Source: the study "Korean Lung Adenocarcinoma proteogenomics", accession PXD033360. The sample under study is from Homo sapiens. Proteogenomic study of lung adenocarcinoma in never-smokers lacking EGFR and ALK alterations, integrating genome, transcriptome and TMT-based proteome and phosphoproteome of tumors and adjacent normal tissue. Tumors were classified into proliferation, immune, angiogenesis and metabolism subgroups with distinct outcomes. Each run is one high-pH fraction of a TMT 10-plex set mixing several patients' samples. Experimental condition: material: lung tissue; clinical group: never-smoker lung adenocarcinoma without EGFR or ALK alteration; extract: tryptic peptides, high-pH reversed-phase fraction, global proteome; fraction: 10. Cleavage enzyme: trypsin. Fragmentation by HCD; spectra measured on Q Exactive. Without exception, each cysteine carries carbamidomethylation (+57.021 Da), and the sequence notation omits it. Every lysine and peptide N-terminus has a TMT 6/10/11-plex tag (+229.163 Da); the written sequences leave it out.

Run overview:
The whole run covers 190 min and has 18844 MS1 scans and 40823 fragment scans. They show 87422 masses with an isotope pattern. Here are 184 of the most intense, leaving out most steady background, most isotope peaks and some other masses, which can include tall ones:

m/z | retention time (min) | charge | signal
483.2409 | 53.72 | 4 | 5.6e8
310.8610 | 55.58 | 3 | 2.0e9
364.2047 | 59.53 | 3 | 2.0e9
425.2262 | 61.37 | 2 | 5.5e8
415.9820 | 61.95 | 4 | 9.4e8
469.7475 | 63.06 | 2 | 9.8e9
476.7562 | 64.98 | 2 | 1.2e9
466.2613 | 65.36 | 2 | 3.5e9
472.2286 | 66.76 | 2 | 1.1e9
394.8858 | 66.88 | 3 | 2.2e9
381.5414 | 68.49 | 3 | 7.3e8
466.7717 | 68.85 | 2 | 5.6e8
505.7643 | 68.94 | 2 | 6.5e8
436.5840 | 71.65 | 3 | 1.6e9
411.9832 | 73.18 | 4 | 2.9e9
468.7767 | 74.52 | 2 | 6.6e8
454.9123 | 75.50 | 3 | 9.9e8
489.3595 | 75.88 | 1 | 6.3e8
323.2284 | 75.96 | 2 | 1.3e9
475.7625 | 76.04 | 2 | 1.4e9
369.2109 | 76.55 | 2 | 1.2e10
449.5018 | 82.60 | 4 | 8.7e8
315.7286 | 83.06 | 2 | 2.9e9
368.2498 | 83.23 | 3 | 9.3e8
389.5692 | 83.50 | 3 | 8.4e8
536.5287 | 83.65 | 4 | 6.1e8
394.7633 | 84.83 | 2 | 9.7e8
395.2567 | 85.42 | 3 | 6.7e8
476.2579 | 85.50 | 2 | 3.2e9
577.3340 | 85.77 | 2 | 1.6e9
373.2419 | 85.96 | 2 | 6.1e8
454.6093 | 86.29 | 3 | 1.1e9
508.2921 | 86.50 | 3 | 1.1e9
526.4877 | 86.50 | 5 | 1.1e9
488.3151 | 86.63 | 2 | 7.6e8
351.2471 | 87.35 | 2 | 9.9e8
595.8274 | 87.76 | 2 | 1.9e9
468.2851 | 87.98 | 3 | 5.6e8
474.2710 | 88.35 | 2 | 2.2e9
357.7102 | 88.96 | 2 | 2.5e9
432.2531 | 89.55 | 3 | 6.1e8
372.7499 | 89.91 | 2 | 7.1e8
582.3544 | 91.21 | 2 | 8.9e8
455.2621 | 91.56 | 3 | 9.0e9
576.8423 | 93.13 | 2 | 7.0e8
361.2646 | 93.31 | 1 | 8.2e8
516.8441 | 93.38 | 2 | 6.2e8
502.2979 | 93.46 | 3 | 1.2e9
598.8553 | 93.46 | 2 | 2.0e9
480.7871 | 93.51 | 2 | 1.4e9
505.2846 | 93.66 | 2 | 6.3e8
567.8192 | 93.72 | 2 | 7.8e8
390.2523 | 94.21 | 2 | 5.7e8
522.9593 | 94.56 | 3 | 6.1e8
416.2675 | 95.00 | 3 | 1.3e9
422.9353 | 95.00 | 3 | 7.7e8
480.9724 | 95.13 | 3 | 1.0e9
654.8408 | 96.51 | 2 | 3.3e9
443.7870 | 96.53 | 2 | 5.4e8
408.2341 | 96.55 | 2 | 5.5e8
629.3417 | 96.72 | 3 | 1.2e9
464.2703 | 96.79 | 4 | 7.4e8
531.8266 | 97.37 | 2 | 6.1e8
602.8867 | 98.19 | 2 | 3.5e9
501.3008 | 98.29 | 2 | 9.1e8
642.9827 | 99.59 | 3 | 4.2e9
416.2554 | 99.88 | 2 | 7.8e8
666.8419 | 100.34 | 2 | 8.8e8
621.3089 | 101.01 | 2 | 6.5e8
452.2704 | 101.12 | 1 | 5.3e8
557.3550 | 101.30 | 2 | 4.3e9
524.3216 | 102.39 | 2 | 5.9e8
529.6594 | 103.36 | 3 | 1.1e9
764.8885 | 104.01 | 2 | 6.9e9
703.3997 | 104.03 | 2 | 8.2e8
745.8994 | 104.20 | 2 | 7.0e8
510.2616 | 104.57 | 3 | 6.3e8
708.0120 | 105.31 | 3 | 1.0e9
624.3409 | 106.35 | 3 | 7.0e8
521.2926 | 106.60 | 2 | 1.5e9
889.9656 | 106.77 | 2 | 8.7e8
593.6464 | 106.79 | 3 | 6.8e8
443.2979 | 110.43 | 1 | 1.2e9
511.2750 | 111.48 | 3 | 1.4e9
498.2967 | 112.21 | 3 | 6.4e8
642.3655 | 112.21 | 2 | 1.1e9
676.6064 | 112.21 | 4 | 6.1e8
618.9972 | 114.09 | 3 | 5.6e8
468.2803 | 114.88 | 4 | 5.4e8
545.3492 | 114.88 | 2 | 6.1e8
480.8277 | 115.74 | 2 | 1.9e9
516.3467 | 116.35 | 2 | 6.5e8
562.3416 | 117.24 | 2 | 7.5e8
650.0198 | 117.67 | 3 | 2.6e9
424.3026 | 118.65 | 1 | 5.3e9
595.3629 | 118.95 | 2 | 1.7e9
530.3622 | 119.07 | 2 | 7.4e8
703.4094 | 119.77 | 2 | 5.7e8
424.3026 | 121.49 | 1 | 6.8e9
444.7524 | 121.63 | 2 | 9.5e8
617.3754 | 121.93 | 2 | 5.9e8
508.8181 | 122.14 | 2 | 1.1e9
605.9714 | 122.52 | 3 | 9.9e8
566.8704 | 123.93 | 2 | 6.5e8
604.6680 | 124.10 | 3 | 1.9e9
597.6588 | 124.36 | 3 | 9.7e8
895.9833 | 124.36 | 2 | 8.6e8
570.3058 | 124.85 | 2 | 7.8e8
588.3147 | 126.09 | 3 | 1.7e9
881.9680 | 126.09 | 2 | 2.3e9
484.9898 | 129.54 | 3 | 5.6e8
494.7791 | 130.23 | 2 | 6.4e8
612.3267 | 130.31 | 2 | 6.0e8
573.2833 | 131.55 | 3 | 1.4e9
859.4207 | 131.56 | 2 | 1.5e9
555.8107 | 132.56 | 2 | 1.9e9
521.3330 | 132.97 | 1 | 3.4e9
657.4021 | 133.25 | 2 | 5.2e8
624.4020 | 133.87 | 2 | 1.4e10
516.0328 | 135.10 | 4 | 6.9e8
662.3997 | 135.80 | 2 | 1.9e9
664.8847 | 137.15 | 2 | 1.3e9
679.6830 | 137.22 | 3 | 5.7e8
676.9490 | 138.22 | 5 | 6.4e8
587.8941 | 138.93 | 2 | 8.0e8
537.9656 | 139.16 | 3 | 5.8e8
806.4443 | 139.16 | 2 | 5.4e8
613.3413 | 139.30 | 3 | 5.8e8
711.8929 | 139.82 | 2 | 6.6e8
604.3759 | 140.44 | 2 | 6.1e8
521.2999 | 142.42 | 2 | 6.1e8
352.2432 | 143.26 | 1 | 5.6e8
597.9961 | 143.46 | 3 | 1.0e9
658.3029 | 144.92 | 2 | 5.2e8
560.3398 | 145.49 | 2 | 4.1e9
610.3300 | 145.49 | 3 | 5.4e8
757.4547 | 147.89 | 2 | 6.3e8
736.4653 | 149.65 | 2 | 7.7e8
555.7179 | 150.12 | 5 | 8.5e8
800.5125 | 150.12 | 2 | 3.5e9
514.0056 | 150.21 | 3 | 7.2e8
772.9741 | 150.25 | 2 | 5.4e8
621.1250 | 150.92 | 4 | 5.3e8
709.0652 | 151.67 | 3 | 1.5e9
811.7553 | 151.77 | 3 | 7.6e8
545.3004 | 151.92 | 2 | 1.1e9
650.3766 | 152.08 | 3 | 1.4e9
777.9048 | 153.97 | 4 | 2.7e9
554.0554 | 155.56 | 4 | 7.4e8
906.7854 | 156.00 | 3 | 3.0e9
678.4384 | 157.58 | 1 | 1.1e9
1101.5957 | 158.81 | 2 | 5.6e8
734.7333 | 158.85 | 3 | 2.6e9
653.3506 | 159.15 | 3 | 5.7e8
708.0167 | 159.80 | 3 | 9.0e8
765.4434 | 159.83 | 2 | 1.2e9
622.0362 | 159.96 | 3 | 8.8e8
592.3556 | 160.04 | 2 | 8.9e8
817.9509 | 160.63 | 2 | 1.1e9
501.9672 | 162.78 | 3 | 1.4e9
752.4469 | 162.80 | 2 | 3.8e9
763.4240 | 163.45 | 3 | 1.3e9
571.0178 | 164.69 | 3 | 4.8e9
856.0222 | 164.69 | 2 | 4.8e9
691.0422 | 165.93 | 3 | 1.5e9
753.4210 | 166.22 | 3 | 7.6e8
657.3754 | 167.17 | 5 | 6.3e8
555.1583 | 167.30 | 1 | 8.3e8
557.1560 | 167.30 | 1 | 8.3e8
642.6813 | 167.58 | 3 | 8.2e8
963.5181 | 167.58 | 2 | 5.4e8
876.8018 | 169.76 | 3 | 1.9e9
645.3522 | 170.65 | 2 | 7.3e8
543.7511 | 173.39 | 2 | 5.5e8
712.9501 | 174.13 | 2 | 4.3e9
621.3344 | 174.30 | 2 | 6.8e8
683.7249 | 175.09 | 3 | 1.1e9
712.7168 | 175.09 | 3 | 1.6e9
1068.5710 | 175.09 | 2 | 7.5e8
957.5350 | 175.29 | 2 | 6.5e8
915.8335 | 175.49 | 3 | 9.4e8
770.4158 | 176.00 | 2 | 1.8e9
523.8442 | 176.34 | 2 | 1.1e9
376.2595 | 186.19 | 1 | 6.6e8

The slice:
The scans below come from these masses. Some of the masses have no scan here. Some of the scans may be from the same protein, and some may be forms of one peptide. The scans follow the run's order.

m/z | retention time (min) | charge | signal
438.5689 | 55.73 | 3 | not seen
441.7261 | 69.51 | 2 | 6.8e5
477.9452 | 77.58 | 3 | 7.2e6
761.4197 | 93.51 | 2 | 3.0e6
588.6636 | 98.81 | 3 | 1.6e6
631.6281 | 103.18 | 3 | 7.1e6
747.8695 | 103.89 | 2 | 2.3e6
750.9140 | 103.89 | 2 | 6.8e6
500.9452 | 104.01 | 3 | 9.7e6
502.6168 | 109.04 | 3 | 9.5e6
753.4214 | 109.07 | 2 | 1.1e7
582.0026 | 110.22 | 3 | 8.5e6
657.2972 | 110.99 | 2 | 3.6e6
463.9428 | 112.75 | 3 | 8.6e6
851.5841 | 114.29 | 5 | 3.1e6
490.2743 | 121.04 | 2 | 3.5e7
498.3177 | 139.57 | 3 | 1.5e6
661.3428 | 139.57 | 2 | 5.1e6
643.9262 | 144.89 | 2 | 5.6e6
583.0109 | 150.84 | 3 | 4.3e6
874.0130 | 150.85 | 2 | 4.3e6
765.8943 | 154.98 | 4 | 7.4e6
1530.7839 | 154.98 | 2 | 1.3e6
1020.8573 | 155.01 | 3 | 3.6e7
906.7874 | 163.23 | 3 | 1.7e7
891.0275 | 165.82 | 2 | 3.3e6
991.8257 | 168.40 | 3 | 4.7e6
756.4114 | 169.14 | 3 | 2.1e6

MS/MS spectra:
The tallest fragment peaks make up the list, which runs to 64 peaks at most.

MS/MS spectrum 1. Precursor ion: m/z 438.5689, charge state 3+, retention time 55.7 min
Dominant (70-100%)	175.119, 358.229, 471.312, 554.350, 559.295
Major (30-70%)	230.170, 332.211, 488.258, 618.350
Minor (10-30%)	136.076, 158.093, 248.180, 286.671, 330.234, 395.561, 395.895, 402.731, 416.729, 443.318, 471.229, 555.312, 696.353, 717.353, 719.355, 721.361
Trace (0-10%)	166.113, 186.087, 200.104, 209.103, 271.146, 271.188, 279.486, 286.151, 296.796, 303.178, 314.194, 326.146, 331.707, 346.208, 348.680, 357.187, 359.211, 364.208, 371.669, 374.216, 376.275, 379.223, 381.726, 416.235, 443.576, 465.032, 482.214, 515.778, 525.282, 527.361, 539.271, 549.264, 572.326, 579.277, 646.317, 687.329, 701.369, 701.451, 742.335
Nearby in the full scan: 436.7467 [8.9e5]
Labelled peaks: 158.093 (y1-NH3), 175.119 (y1), 186.087 (internal-AN), 200.104 (internal-AQ), 209.103 (internal-HA), 230.170 (whole tag), 286.151 (y2-NH3), 303.178 (y2), 330.234 (a1), 348.680 (y6²⁺), 357.187 (y3-NH3), 358.229 (b1), 374.216 (y3), 443.318 (a2), 471.229 (y4-NH3), 471.312 (b2), 488.258 (y4), 554.350 (b3-CH4SO), 559.295 (y5), 618.350 (b3), 696.353 (y6)
Suggested sequence: QLM(ox)HANAQR 0.99
From: Gamma-interferon-inducible lysosomal thiol reductase (IFI30, P13284)

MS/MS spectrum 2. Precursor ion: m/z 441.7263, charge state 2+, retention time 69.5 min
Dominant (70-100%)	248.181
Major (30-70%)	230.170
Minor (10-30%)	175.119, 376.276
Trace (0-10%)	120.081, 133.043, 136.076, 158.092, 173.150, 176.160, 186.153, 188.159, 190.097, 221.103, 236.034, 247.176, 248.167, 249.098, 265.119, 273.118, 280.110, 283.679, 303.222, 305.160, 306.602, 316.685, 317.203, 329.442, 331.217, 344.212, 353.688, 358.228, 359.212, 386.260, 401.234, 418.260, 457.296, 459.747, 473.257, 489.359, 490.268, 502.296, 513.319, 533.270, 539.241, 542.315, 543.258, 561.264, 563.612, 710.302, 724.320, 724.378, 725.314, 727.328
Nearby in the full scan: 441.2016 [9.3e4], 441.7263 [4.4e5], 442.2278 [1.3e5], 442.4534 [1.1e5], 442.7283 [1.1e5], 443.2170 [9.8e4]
Labelled peaks: none
Suggested sequence: no confident match

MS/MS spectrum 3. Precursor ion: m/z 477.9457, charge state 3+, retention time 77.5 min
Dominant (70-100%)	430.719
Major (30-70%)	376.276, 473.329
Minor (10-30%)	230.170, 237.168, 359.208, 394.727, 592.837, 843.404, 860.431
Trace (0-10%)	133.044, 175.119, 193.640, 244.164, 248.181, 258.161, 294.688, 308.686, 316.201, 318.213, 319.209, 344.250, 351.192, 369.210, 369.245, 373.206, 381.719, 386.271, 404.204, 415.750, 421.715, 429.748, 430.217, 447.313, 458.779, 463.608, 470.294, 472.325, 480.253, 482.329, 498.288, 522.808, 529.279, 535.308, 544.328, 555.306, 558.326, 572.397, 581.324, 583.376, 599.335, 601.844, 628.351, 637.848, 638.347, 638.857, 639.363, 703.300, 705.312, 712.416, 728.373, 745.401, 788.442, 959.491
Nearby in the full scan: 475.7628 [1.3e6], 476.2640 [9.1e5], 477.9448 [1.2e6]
Labelled peaks: 193.640 (b1²⁺), 230.170 (whole tag), 237.168 (y2²⁺), 258.161 (b2²⁺), 308.686 (b3²⁺), 373.206 (b4²⁺), 376.276 (y1), 386.271 (b1), 421.715 (b5-H2O²⁺), 430.719 (b5²⁺), 473.329 (y2), 480.253 (b6²⁺), 498.288 (b2-NH3), 572.397 (y3), 599.335 (b3-NH3), 728.373 (b4-NH3), 745.401 (b4), 843.404 (b5-NH3), 860.431 (b5), 959.491 (b6)
Suggested sequence: RETEDVPK 0.99
From: mRNA cap guanine-N(7) methyltransferase (RNMT, O43148)

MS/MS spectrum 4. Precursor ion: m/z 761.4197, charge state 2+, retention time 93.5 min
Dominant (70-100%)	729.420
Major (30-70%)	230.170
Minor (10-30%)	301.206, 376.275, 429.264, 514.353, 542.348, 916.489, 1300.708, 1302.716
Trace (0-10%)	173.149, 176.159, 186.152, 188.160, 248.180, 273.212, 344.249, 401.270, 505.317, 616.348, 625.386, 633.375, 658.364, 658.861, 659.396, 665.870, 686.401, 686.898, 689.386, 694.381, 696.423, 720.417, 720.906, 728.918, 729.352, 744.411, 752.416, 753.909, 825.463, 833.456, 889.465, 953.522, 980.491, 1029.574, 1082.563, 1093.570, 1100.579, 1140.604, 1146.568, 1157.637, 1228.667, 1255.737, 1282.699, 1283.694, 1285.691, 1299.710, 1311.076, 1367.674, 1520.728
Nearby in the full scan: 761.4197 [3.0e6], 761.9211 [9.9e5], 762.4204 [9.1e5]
Labelled peaks: 230.170 (whole tag), 273.212 (a1), 301.206 (b1), 376.275 (y1), 401.270 (a2), 429.264 (b2), 505.317 (y2), 514.353 (a3), 542.348 (b3), 616.348 (y3-NH3), 625.386 (b4-CH4SO), 633.375 (y3), 689.386 (b4), 696.423 (b5-CH4SO), 729.420 (precursor-CH4SO²⁺), 744.411 (y4-H2O), 752.416 (precursor-H2O²⁺), 825.463 (b6-CH4SO), 833.456 (y5), 889.465 (b6), 916.489 (y6-CH4SO), 953.522 (b7-CH4SO), 980.491 (y6), 1029.574 (y7-CH4SO), 1082.563 (b8-CH4SO), 1093.570 (y7), 1146.568 (b8), 1157.637 (y8-CH4SO)
Suggested sequence: AQLM(ox)AEQEK 0.99
From: Guanylate-binding protein 2 (GBP2, P32456)

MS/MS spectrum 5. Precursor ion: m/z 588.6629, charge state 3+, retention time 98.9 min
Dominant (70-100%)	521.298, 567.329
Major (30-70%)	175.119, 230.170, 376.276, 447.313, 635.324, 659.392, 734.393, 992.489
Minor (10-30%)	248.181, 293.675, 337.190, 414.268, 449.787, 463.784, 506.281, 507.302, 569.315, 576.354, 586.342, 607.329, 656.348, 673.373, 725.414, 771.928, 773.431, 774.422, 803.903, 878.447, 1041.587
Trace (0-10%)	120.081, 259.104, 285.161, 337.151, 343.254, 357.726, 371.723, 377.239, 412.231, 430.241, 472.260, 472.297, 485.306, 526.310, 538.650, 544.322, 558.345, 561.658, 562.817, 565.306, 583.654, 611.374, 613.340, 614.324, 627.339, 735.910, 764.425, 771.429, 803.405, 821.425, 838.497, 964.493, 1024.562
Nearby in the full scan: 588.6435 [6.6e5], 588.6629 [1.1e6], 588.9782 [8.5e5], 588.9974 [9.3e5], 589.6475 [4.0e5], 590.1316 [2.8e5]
Labelled peaks: 230.170 (whole tag), 343.254 (b1), 371.723 (b4²⁺), 376.276 (y1), 447.313 (y2), 463.784 (b6²⁺), 521.298 (b7²⁺), 558.345 (y3-H2O), 567.329 (precursor-CH4SO³⁺), 576.354 (y3), 611.374 (b3-NH3), 659.392 (y4-CH4SO), 725.414 (b4-NH3), 774.422 (y5-CH4SO), 838.497 (b5-NH3), 1024.562 (b7-NH3), 1041.587 (b7)
Suggested sequence: LRENLADM(ox)EAK 0.98
From: CAP-Gly domain-containing linker protein 1 (CLIP1, P30622)

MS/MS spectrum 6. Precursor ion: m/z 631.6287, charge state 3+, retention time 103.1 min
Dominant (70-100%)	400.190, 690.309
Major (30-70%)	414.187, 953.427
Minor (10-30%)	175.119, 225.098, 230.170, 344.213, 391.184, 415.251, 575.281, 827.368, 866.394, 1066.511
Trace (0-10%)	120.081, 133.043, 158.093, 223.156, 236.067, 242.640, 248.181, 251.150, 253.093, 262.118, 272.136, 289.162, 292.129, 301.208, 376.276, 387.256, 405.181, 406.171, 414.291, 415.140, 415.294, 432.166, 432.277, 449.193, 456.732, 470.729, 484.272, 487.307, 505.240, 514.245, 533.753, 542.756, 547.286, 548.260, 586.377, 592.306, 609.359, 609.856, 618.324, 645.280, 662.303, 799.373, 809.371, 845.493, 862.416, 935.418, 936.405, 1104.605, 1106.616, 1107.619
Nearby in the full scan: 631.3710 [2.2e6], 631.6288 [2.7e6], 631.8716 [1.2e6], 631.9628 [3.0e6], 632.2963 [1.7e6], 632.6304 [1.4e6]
Labelled peaks: 120.081 (immonium F), 133.043 (immonium C(cam)), 158.093 (y1-NH3), 175.119 (y1), 223.156 (internal-HL-CO), 225.098 (y3²⁺), 230.170 (whole tag), 251.150 (internal-HL), 253.093 (internal-DH), 262.118 (internal-FN), 272.136 (y2-NH3), 289.162 (y2), 292.129 (internal-SGF), 344.213 (b1), 387.256 (a2), 405.181 (b5-H2O²⁺), 406.171 (internal-SGFN), 414.187 (b5²⁺), 415.251 (b2), 432.166 (y3-NH3), 449.193 (y3), 470.729 (b6²⁺), 505.240 (b7-H2O²⁺), 514.245 (b7²⁺), 542.756 (b8²⁺), 547.286 (a3), 548.260 (y4), 575.281 (b3), 645.280 (y5-NH3), 662.303 (y5), 690.309 (b4), 799.373 (a5), 809.371 (y6), 827.368 (b5), 866.394 (y7), 935.418 (y8-H2O), 936.405 (y8-NH3), 953.427 (y8), 1066.511 (y9)
Suggested sequence: NACDHLSGFNVCNR 0.99
From: Splicing factor 3B subunit 6 (SF3B6, Q9Y3B4)

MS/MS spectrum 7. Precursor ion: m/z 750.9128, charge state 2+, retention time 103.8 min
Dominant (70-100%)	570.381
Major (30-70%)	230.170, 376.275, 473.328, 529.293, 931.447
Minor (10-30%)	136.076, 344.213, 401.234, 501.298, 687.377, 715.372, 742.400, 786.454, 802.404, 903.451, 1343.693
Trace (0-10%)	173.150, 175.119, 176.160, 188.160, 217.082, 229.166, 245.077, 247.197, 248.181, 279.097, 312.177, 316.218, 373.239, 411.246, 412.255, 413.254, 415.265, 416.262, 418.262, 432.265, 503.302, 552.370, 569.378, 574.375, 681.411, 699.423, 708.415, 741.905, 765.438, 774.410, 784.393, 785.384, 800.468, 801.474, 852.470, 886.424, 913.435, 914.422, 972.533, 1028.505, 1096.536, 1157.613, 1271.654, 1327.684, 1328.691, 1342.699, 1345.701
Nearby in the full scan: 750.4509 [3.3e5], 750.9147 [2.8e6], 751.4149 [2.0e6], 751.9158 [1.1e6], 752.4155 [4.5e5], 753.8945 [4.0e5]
Labelled peaks: 217.082 (internal-SE), 230.170 (whole tag), 316.218 (a1), 344.213 (b1), 373.239 (a2), 376.275 (y1), 401.234 (b2), 473.328 (y2), 501.298 (a3), 529.293 (b3), 552.370 (y3-H2O), 570.381 (y3), 681.411 (y4-H2O), 687.377 (a4), 699.423 (y4), 715.372 (b4), 741.905 (precursor-H2O²⁺), 742.400 (precursor-NH3²⁺), 774.410 (a5), 784.393 (b5-H2O), 785.384 (b5-NH3), 786.454 (y5), 802.404 (b5), 903.451 (a6), 913.435 (b6-H2O), 914.422 (b6-NH3), 931.447 (b6), 972.533 (y6), 1028.505 (b7), 1157.613 (y8)
Suggested sequence: NGQWSEPPK 0.99
From: Complement factor H (CFH, P08603) (or a close relative)

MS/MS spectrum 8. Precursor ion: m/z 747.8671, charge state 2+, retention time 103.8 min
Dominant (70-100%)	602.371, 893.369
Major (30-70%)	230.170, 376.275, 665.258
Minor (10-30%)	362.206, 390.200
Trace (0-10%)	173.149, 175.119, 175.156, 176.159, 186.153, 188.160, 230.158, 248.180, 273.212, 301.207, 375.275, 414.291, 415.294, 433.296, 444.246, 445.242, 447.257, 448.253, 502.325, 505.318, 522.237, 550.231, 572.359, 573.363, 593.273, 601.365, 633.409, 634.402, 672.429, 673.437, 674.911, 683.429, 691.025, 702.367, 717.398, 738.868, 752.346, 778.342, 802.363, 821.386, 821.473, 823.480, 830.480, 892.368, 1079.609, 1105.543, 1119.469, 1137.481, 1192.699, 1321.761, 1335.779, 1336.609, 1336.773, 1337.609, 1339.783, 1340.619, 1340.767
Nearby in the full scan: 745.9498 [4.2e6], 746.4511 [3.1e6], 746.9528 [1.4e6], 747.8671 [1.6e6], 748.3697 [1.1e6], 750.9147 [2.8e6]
Labelled peaks: 230.170 (whole tag), 362.206 (a1), 376.275 (y1), 390.200 (b1), 505.318 (y2), 522.237 (a2), 550.231 (b2), 602.371 (y3), 665.258 (b3), 717.398 (y4), 738.868 (precursor-H2O²⁺), 778.342 (b4), 830.480 (y5), 893.369 (b5), 1105.543 (y7), 1119.469 (b7)
Suggested sequence: CCDLDPEK 0.99
From: LIM domain kinase 1 (LIMK1, P53667)

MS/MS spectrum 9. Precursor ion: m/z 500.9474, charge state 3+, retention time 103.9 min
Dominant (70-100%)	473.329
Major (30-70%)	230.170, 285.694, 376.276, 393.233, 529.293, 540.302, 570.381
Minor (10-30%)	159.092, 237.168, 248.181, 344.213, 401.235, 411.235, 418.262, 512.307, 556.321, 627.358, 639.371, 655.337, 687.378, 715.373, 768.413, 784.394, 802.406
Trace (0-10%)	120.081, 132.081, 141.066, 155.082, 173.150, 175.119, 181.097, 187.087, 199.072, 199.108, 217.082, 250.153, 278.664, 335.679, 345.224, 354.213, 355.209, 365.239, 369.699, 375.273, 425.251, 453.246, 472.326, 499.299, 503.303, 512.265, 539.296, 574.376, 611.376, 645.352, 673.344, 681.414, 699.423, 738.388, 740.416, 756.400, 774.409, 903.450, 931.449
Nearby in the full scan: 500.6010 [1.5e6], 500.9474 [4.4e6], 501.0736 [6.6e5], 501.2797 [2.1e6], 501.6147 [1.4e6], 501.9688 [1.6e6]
The same neutral mass as scan 7, at another charge and at about the same time. The peaks in common include scan 7's b3, b4, b5, b6, y1, y2, y3 and y4.
Labelled peaks: 159.092 (immonium W), 199.072 (internal-SE-H2O), 217.082 (internal-SE), 230.170 (whole tag), 237.168 (y2²⁺), 285.694 (y3²⁺), 344.213 (b1), 376.276 (y1), 401.235 (b2), 473.329 (y2), 512.265 (b3-NH3), 529.293 (b3), 570.381 (y3), 681.414 (y4-H2O), 687.378 (a4), 699.423 (y4), 715.373 (b4), 774.409 (a5), 784.394 (b5-H2O), 802.406 (b5), 903.450 (a6), 931.449 (b6)
Suggested sequence: NGQWSEPPK 0.99
From: Complement factor H (CFH, P08603) (or a close relative)

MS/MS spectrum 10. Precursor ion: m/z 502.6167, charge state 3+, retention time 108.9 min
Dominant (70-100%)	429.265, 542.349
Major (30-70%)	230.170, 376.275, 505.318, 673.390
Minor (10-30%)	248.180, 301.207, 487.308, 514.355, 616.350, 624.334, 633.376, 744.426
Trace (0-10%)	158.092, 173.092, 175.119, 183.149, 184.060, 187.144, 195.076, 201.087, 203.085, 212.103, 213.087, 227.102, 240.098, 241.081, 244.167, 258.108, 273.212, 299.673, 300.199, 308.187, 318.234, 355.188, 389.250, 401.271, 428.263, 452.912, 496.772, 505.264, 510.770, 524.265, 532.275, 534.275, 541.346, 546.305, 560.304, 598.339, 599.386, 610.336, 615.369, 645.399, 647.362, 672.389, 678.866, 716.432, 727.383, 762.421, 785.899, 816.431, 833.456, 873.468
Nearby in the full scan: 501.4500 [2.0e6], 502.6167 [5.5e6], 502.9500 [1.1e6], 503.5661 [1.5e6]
Relative to scan 4, this peptide measures about 16.00 Da lighter. The peaks in common include that scan's b1, b2, b3, y1, y2, y3 and y5. Shifted by that mass: scan 4's b4 to 673.390, b6 to 873.468.
Labelled peaks: 173.092 (internal-AE-CO), 201.087 (internal-AE), 203.085 (internal-MA), 230.170 (whole tag), 240.098 (internal-EQ-H2O), 258.108 (internal-EQ), 273.212 (a1), 301.207 (b1), 308.187 (y3-H2O²⁺), 376.275 (y1), 401.271 (a2), 429.265 (b2), 487.308 (y2-H2O), 505.318 (y2), 514.355 (a3), 542.349 (b3), 615.369 (y3-H2O), 616.350 (y3-NH3), 633.376 (y3), 645.399 (a4), 673.390 (b4), 716.432 (a5), 744.426 (b5), 762.421 (y4), 816.431 (y5-NH3), 833.456 (y5), 873.468 (b6)
Suggested sequence: AQLMAEQEK 0.99
From: Guanylate-binding protein 2 (GBP2, P32456)

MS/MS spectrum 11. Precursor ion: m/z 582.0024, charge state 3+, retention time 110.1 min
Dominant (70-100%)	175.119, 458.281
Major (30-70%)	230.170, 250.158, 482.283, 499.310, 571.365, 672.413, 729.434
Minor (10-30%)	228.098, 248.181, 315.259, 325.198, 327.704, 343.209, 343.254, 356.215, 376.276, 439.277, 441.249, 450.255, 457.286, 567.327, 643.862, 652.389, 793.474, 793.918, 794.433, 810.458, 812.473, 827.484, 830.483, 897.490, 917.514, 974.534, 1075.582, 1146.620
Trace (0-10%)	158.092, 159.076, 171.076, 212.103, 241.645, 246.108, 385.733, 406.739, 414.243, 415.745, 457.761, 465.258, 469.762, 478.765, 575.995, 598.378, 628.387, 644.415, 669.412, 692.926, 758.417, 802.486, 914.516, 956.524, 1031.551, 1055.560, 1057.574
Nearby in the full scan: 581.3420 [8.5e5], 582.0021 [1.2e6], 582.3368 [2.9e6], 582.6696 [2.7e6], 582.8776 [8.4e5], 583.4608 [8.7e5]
Labelled peaks: 158.092 (y1-NH3), 159.076 (internal-TG), 175.119 (y1), 228.098 (internal-GTS-H2O), 230.170 (whole tag), 241.645 (y4-NH3²⁺), 246.108 (internal-GTS), 250.158 (y4²⁺), 315.259 (a1), 325.198 (internal-PAR), 343.254 (b1), 385.733 (y7²⁺), 414.243 (y8²⁺), 457.761 (y9²⁺), 458.281 (b2), 482.283 (y4-NH3), 499.310 (y4), 571.365 (b3), 575.995 (precursor-H2O³⁺), 598.378 (y5), 643.862 (y13²⁺), 644.415 (a4), 652.389 (y6-NH3), 669.412 (y6), 672.413 (b4), 729.434 (b5), 802.486 (a6), 810.458 (y8-NH3), 812.473 (b6-H2O), 827.484 (y8), 830.483 (b6), 897.490 (y9-NH3), 914.516 (y9), 917.514 (b7), 956.524 (b8-H2O), 974.534 (b8), 1055.560 (y11-NH3), 1057.574 (b9-H2O), 1075.582 (b9), 1146.620 (b10)
Suggested sequence: LDLTGTSGTAVPARR 0.99
From: Heat shock 70 kDa protein 12A (HSPA12A, O43301)

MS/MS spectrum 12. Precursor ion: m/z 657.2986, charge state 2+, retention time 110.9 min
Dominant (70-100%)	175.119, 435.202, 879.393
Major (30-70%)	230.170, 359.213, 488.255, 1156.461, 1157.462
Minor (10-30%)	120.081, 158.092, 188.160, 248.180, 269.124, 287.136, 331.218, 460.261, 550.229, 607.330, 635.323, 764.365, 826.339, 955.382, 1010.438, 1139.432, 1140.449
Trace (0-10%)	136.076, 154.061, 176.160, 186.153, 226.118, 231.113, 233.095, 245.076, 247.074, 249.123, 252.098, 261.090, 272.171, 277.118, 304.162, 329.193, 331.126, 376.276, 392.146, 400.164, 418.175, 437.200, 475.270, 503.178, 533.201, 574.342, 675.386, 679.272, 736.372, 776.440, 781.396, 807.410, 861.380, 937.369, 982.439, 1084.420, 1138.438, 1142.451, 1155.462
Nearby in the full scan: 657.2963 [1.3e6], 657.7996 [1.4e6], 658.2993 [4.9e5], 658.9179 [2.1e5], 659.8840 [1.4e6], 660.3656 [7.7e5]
Labelled peaks: 120.081 (immonium F), 158.092 (y1-NH3), 175.119 (y1), 230.170 (whole tag), 233.095 (internal-ME-CO), 245.076 (internal-ED), 247.074 (internal-DM), 249.123 (internal-EF-CO), 261.090 (internal-ME), 277.118 (internal-EF), 287.136 (y2-NH3), 304.162 (y2), 331.218 (a1), 359.213 (b1), 392.146 (internal-FED), 418.175 (y3-NH3), 435.202 (y3), 460.261 (a2), 488.255 (b2), 533.201 (y4-NH3), 550.229 (y4), 607.330 (a3), 635.323 (b3), 679.272 (y5), 736.372 (a4), 764.365 (b4), 826.339 (y6), 861.380 (b5-H2O), 879.393 (b5), 937.369 (y7-H2O), 955.382 (y7), 982.439 (a6), 1010.438 (b6)
Suggested sequence: EEFEDMER 0.99
From: Gamma-interferon-inducible lysosomal thiol reductase (IFI30, P13284)

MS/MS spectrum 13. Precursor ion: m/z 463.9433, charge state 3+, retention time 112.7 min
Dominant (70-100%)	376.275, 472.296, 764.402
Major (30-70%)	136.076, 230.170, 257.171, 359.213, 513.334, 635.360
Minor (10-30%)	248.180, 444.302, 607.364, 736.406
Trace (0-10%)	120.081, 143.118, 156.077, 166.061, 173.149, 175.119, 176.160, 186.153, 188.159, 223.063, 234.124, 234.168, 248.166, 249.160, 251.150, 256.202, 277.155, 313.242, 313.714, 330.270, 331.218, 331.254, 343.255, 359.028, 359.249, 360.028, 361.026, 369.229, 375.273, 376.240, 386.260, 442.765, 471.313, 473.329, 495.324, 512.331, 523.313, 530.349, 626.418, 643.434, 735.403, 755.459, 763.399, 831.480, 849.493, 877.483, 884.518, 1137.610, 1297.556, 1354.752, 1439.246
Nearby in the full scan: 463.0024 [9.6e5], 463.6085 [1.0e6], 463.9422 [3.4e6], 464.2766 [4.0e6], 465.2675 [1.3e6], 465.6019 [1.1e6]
Labelled peaks: 136.076 (immonium Y), 230.170 (whole tag), 249.160 (internal-LY-CO), 251.150 (internal-IH), 257.171 (y2²⁺), 277.155 (internal-LY), 313.714 (y3²⁺), 331.218 (a1), 359.213 (b1), 359.249 (y1-NH3), 369.229 (y4-H2O²⁺), 376.275 (y1), 444.302 (a2), 472.296 (b2), 495.324 (y2-H2O), 513.334 (y2), 607.364 (a3), 626.418 (y3), 635.360 (b3), 736.406 (a4), 755.459 (y4), 764.402 (b4), 849.493 (a5), 877.483 (b5)
Suggested sequence: ELYEIHK 0.99
From: Breakpoint cluster region protein (BCR, P11274)

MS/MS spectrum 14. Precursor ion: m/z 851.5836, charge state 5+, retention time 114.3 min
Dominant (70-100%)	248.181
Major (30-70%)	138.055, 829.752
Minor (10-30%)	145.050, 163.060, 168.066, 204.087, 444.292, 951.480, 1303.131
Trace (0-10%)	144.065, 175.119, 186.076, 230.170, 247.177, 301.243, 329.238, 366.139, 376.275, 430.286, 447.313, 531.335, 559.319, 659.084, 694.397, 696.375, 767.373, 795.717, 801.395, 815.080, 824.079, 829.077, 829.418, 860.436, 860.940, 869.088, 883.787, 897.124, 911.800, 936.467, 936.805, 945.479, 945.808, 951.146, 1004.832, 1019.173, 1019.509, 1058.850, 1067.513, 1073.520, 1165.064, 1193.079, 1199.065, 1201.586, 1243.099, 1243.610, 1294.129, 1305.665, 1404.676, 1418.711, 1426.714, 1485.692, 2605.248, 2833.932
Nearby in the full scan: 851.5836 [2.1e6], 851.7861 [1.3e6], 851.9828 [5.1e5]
Labelled peaks: none
Suggested sequence: not identified

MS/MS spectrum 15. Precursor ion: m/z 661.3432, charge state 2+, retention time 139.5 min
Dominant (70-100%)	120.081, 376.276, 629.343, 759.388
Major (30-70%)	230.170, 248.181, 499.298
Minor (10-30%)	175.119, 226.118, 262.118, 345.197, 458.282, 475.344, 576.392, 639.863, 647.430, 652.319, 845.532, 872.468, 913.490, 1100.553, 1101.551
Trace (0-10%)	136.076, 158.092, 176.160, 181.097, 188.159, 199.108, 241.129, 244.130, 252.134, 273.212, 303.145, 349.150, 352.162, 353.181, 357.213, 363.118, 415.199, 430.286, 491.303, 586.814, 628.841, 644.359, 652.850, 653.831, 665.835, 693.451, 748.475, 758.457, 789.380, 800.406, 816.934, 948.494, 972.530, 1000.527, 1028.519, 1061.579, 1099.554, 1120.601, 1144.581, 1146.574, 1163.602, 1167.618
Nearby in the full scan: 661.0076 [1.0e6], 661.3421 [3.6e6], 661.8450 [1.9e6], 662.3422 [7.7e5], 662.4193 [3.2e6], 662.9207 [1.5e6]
Labelled peaks: 158.092 (y1-NH3), 175.119 (y1), 230.170 (whole tag), 345.197 (b1), 430.286 (a2), 458.282 (b2), 499.298 (y4-CH4SO), 629.343 (precursor-CH4SO²⁺), 644.359 (b3), 759.388 (b4), 800.406 (y6-CH4SO), 872.468 (b5), 913.490 (y7-CH4SO), 972.530 (a6), 1000.527 (b6)
Suggested sequence: DIWDIQM(ox)R 0.99
From: Guanylate-binding protein 2 (GBP2, P32456)

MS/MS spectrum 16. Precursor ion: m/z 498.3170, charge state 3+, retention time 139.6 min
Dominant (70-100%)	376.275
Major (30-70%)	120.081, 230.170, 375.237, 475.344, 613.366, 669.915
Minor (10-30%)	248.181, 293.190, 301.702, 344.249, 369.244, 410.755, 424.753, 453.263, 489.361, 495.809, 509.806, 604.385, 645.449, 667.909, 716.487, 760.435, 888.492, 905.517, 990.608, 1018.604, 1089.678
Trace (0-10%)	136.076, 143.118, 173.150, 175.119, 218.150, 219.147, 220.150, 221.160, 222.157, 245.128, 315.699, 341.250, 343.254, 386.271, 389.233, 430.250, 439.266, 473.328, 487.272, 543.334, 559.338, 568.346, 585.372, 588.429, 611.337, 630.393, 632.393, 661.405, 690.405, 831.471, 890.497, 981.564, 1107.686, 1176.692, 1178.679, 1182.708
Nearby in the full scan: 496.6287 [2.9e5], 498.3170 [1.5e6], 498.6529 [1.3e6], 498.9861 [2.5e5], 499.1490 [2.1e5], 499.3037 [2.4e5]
Labelled peaks: 120.081 (immonium F), 230.170 (whole tag), 245.128 (internal-PF), 315.699 (b3²⁺), 376.275 (y1), 386.271 (b1), 389.233 (b4²⁺), 424.753 (b5²⁺), 453.263 (b6²⁺), 475.344 (y2), 509.806 (b7²⁺), 559.338 (b8²⁺), 588.429 (y3), 613.366 (b3-NH3), 630.393 (b3), 645.449 (y4), 716.487 (y5), 760.435 (b4-NH3), 831.471 (b5-NH3), 888.492 (b6-NH3), 905.517 (b6), 990.608 (a7), 1018.604 (b7), 1107.686 (y8)
Suggested sequence: RPFFAGLVK 0.99
From: Isoform 3 of Nucleoside diphosphate kinase B (NME2, P22392-2) (or a close relative)

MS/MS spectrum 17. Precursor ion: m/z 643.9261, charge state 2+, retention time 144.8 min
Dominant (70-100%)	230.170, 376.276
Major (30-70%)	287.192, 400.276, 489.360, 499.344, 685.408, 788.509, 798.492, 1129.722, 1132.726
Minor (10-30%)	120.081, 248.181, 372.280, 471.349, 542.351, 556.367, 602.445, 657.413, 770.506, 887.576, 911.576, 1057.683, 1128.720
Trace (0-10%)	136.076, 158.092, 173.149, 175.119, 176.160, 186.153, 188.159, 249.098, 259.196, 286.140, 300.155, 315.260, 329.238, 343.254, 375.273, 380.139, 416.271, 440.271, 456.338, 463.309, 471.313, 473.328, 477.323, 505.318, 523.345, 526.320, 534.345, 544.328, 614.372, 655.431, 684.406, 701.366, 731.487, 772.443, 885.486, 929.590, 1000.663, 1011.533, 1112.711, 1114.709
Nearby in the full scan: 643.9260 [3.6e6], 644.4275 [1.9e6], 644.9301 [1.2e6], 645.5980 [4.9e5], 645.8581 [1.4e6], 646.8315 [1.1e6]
Labelled peaks: 230.170 (whole tag), 259.196 (a1), 286.140 (internal-VGE), 287.192 (b1), 300.155 (internal-GEI), 372.280 (a2), 376.276 (y1), 400.276 (b2), 471.349 (a3), 489.360 (y2), 499.344 (b3), 556.367 (b4), 602.445 (y3), 657.413 (a5), 685.408 (b5), 731.487 (y4), 788.509 (y5), 798.492 (b6), 887.576 (y6), 911.576 (b7), 1000.663 (y7)
Suggested sequence: GLVGEIIK 0.99
From: Isoform 3 of Nucleoside diphosphate kinase B (NME2, P22392-2) (or a close relative)

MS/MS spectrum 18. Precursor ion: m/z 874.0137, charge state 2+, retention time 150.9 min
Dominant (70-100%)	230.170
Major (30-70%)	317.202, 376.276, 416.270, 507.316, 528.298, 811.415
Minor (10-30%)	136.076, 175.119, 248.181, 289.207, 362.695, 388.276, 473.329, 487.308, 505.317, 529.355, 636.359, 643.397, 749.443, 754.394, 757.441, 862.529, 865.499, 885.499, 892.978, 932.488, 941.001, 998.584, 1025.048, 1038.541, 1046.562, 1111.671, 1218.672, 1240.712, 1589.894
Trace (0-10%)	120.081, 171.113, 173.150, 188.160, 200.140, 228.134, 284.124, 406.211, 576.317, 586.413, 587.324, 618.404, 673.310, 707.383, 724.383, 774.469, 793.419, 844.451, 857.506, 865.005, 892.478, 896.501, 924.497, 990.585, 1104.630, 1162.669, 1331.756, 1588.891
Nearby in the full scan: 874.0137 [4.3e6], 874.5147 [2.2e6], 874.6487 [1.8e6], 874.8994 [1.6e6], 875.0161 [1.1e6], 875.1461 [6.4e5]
Labelled peaks: 200.140 (internal-LN-CO), 228.134 (internal-LN), 230.170 (whole tag), 289.207 (a1), 317.202 (b1), 376.276 (y1), 388.276 (a2), 416.270 (b2), 507.316 (y2), 529.355 (b3), 636.359 (y3), 643.397 (b4), 749.443 (y4), 757.441 (b5), 857.506 (a6), 862.529 (y5), 865.005 (precursor-H2O²⁺), 865.499 (precursor-NH3²⁺), 885.499 (b6), 990.585 (y6), 998.584 (b7), 1104.630 (y7), 1111.671 (b8), 1218.672 (y8), 1240.712 (b9), 1331.756 (y9)
Suggested sequence: SVLNNQLLEMK 0.99
From: CAP-Gly domain-containing linker protein 1 (CLIP1, P30622)

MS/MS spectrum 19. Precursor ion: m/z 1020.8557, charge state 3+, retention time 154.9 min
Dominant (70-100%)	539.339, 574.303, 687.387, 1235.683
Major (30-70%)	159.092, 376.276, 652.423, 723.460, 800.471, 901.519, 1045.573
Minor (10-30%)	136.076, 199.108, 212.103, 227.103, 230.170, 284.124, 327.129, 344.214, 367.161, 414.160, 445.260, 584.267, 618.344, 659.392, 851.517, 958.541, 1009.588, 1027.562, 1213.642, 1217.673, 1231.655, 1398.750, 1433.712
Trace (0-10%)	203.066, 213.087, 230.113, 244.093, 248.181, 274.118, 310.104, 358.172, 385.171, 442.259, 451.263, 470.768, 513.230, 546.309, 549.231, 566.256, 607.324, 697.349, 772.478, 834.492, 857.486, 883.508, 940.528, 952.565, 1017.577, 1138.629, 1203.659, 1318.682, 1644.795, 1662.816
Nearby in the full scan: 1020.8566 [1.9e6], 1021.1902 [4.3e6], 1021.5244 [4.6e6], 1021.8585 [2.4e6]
Labelled peaks: 136.076 (immonium Y), 159.092 (immonium W), 199.108 (internal-PE-CO), 203.066 (internal-SD), 212.103 (internal-QT-H2O), 227.103 (internal-PE), 230.113 (internal-QT), 230.170 (whole tag), 244.093 (internal-DQ), 274.118 (internal-SW), 284.124 (internal-PEG), 344.214 (b1), 358.172 (internal-GTQA), 376.276 (y1), 385.171 (internal-PEGT), 445.260 (b2), 513.230 (internal-PEGTQ), 539.339 (y2), 546.309 (a3), 574.303 (b3), 584.267 (internal-PEGTQA), 618.344 (y9²⁺), 652.423 (y3), 659.392 (a4), 687.387 (b4), 723.460 (y4), 772.478 (a5), 800.471 (b5), 834.492 (y5-NH3), 851.517 (y5), 883.508 (b6-H2O), 901.519 (b6), 940.528 (b7-H2O), 952.565 (y6), 958.541 (b7), 1009.588 (y7), 1017.577 (a8), 1027.562 (b8-H2O), 1045.573 (b8), 1138.629 (y8), 1203.659 (a9), 1213.642 (b9-H2O), 1217.673 (y9-H2O), 1231.655 (b9), 1235.683 (y9), 1318.682 (b10), 1398.750 (y10), 1433.712 (b11), 1644.795 (b13-H2O), 1662.816 (b13)
Suggested sequence: NTEILTGSWSDQTYPEGTQAIYK 0.99
From: Complement factor H (CFH, P08603)

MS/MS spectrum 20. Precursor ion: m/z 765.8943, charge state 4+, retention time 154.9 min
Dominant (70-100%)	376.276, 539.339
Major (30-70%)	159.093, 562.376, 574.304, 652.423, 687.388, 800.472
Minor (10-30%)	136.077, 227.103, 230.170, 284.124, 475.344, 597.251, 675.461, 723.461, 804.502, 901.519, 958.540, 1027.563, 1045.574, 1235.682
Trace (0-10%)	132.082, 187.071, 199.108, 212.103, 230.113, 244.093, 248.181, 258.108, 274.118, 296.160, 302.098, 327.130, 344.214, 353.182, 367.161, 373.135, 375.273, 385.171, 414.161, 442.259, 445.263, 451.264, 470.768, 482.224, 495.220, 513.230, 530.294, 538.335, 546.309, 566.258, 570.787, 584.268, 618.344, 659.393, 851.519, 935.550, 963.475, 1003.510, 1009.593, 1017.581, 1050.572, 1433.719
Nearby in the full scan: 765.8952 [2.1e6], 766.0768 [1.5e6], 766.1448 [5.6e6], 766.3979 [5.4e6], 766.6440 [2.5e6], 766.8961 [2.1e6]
The same neutral mass as scan 19, in a different charge state and at about the same time. Recurring here: that scan's y1, y2, y3, y4, y5, y7, y9 and y9²⁺.
Labelled peaks: 136.077 (immonium Y), 159.093 (immonium W), 187.071 (internal-EG), 199.108 (internal-PE-CO), 212.103 (internal-QT-H2O), 227.103 (internal-PE), 230.113 (internal-QT), 230.170 (whole tag), 244.093 (internal-DQ), 274.118 (internal-SW), 284.124 (internal-PEG), 344.214 (b1), 376.276 (y1), 385.171 (internal-PEGT), 445.263 (b2), 513.230 (internal-PEGTQ), 539.339 (y2), 546.309 (a3), 574.304 (b3), 584.268 (internal-PEGTQA), 618.344 (y9²⁺), 652.423 (y3), 659.393 (a4), 687.388 (b4), 723.461 (y4), 800.472 (b5), 851.519 (y5), 901.519 (b6), 958.540 (b7), 1009.593 (y7), 1017.581 (a8), 1027.563 (b8-H2O), 1045.574 (b8), 1235.682 (y9), 1433.719 (b11)
Suggested sequence: NTEILTGSWSDQTYPEGTQAIYK 0.99
From: Complement factor H (CFH, P08603)

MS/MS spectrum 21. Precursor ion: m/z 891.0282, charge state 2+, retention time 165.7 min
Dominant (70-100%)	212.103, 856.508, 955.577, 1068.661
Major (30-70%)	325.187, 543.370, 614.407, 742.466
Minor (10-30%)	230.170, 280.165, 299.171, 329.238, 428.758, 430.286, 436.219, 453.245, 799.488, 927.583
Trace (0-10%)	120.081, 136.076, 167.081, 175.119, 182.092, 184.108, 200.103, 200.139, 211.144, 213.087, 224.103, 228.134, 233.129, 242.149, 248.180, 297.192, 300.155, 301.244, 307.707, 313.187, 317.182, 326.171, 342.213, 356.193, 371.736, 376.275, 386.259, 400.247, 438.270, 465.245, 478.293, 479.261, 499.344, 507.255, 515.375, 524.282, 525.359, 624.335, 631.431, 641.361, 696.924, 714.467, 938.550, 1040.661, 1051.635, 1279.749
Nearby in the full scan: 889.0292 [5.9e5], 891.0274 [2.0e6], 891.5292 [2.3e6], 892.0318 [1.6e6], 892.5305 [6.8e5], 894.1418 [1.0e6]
Labelled peaks: none
Suggested sequence: no confident match

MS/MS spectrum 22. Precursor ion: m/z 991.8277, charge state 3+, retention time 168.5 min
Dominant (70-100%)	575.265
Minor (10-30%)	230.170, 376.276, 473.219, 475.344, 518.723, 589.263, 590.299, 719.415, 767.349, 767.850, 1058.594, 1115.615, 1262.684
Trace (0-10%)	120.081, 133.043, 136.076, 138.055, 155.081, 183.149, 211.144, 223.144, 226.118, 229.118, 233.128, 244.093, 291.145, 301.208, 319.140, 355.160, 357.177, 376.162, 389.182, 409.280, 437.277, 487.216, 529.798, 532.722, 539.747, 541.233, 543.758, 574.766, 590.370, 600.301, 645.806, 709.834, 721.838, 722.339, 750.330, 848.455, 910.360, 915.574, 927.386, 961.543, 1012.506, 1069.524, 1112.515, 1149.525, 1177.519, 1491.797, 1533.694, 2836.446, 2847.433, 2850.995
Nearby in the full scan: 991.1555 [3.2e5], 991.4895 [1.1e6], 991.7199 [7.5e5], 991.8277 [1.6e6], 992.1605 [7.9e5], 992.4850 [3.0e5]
Labelled peaks: 120.081 (immonium F), 133.043 (immonium C(cam)), 230.170 (whole tag), 301.208 (b1), 357.177 (internal-LQD), 376.276 (y1), 475.344 (y2), 529.798 (y7²⁺), 590.299 (b4), 590.370 (y3), 719.415 (y4), 722.339 (a5), 750.330 (b5), 848.455 (y5), 910.360 (b6), 961.543 (y6), 1058.594 (y7), 1115.615 (y8), 1177.519 (b9-CH4SO), 1262.684 (y9), 1533.694 (b12-CH4SO)
Suggested sequence: ASSDCCM(ox)ALLQDIFGPLEEDVK with an M+1 precursor 0.90
From: Guanylate-binding protein 2 (GBP2, P32456)

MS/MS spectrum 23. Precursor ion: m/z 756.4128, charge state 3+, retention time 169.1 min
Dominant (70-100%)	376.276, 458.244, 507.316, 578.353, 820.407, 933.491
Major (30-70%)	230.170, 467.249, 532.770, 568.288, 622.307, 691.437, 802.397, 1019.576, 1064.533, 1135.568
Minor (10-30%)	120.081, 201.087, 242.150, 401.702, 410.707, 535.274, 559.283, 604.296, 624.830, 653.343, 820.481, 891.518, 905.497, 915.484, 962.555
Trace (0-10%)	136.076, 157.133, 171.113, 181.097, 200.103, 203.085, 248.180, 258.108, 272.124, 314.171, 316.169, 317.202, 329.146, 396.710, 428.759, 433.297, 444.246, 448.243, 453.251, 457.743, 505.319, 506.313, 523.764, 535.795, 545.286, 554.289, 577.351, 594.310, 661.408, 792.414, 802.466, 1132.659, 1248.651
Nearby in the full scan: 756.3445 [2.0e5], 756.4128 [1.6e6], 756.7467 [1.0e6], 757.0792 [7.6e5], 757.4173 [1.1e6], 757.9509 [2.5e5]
Labelled peaks: 171.113 (internal-IG), 200.103 (internal-GAA), 201.087 (internal-AE), 203.085 (internal-MA), 230.170 (whole tag), 242.150 (internal-AIG), 272.124 (internal-SSP), 314.171 (internal-AEL), 316.169 (internal-IMA), 317.202 (b1), 329.146 (internal-GAAE), 376.276 (y1), 448.243 (b2), 507.316 (y2), 535.274 (b3), 578.353 (y3), 594.310 (a4), 604.296 (b4-H2O), 622.307 (b4), 691.437 (y4), 792.414 (a6), 802.397 (b6-H2O), 802.466 (y5-H2O), 820.407 (b6), 820.481 (y5), 891.518 (y6), 905.497 (a7), 915.484 (b7-H2O), 933.491 (b7), 962.555 (y7), 1019.576 (y8), 1064.533 (b8), 1132.659 (y9), 1135.568 (b9), 1248.651 (b10)
Suggested sequence: SMSSPTIMAIGAAELAMK 0.99
From: 3-oxoacyl-[acyl-carrier-protein] synthase, mitochondrial (OXSM, Q9NWU1)

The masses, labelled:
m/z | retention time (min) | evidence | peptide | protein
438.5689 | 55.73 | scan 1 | QLM(ox)HANAQR | IFI30
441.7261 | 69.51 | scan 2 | not assigned | -
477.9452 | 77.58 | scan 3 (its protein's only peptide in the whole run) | RETEDVPK | RNMT (rests on one peptide)
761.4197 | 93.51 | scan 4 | AQLM(ox)AEQEK | GBP2
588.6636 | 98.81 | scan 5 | LRENLADM(ox)EAK | CLIP1
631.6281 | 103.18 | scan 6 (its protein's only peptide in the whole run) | NACDHLSGFNVCNR | SF3B6 (rests on one peptide)
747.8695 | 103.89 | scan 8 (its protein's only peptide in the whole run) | CCDLDPEK | LIMK1 (rests on one peptide)
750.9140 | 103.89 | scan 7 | NGQWSEPPK | CFH (or a close relative)
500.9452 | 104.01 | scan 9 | NGQWSEPPK | CFH (or a close relative)
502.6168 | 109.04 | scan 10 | AQLMAEQEK | GBP2
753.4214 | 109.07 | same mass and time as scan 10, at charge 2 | AQLMAEQEK | GBP2
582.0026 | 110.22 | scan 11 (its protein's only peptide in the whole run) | LDLTGTSGTAVPARR | HSPA12A (rests on one peptide)
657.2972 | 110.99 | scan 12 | EEFEDMER | IFI30
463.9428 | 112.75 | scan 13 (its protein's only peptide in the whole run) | ELYEIHK | BCR (rests on one peptide)
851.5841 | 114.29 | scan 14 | not assigned | -
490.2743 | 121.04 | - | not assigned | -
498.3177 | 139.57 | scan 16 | RPFFAGLVK | NME2 (or a close relative)
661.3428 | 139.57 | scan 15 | DIWDIQM(ox)R | GBP2
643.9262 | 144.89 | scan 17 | GLVGEIIK | NME2 (or a close relative)
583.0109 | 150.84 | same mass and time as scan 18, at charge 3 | SVLNNQLLEMK | CLIP1
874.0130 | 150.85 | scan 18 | SVLNNQLLEMK | CLIP1
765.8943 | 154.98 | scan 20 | NTEILTGSWSDQTYPEGTQAIYK | CFH
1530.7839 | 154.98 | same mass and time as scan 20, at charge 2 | NTEILTGSWSDQTYPEGTQAIYK | CFH
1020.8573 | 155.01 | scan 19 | NTEILTGSWSDQTYPEGTQAIYK | CFH
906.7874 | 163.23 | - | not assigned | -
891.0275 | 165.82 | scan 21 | not assigned | -
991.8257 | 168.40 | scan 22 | ASSDCCM(ox)ALLQDIFGPLEEDVK with an M+1 precursor | GBP2
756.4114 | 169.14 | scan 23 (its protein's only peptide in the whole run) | SMSSPTIMAIGAAELAMK | OXSM (rests on one peptide)

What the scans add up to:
- Scans 1 and 12: 2 peptides of Gamma-interferon-inducible lysosomal thiol reductase (IFI30, P13284). These scans cover residues 150-157 and 186-194 of its 250 residues.
- Scans 4, 10, 15 and 22: 3 peptides of Guanylate-binding protein 2 (GBP2, P32456). These scans cover residues 400-421, 538-546 and 573-580 of its 591 residues.
- Scans 5 and 18: 2 peptides of CAP-Gly domain-containing linker protein 1 (CLIP1, P30622). These scans cover residues 898-908 and 1204-1214 of its 1438 residues.
- Scans 7, 9, 19 and 20: 2 peptides of Complement factor H (CFH, P08603). These scans cover residues 29-51 and 1154-1162 of its 1231 residues. 1 of the peptides could also come from a close relative.
- Scans 16 and 17: 2 peptides of Isoform 3 of Nucleoside diphosphate kinase B (NME2, P22392-2). These scans cover residues 19-26 and 58-66 of its 267 residues. Each could also come from a close relative.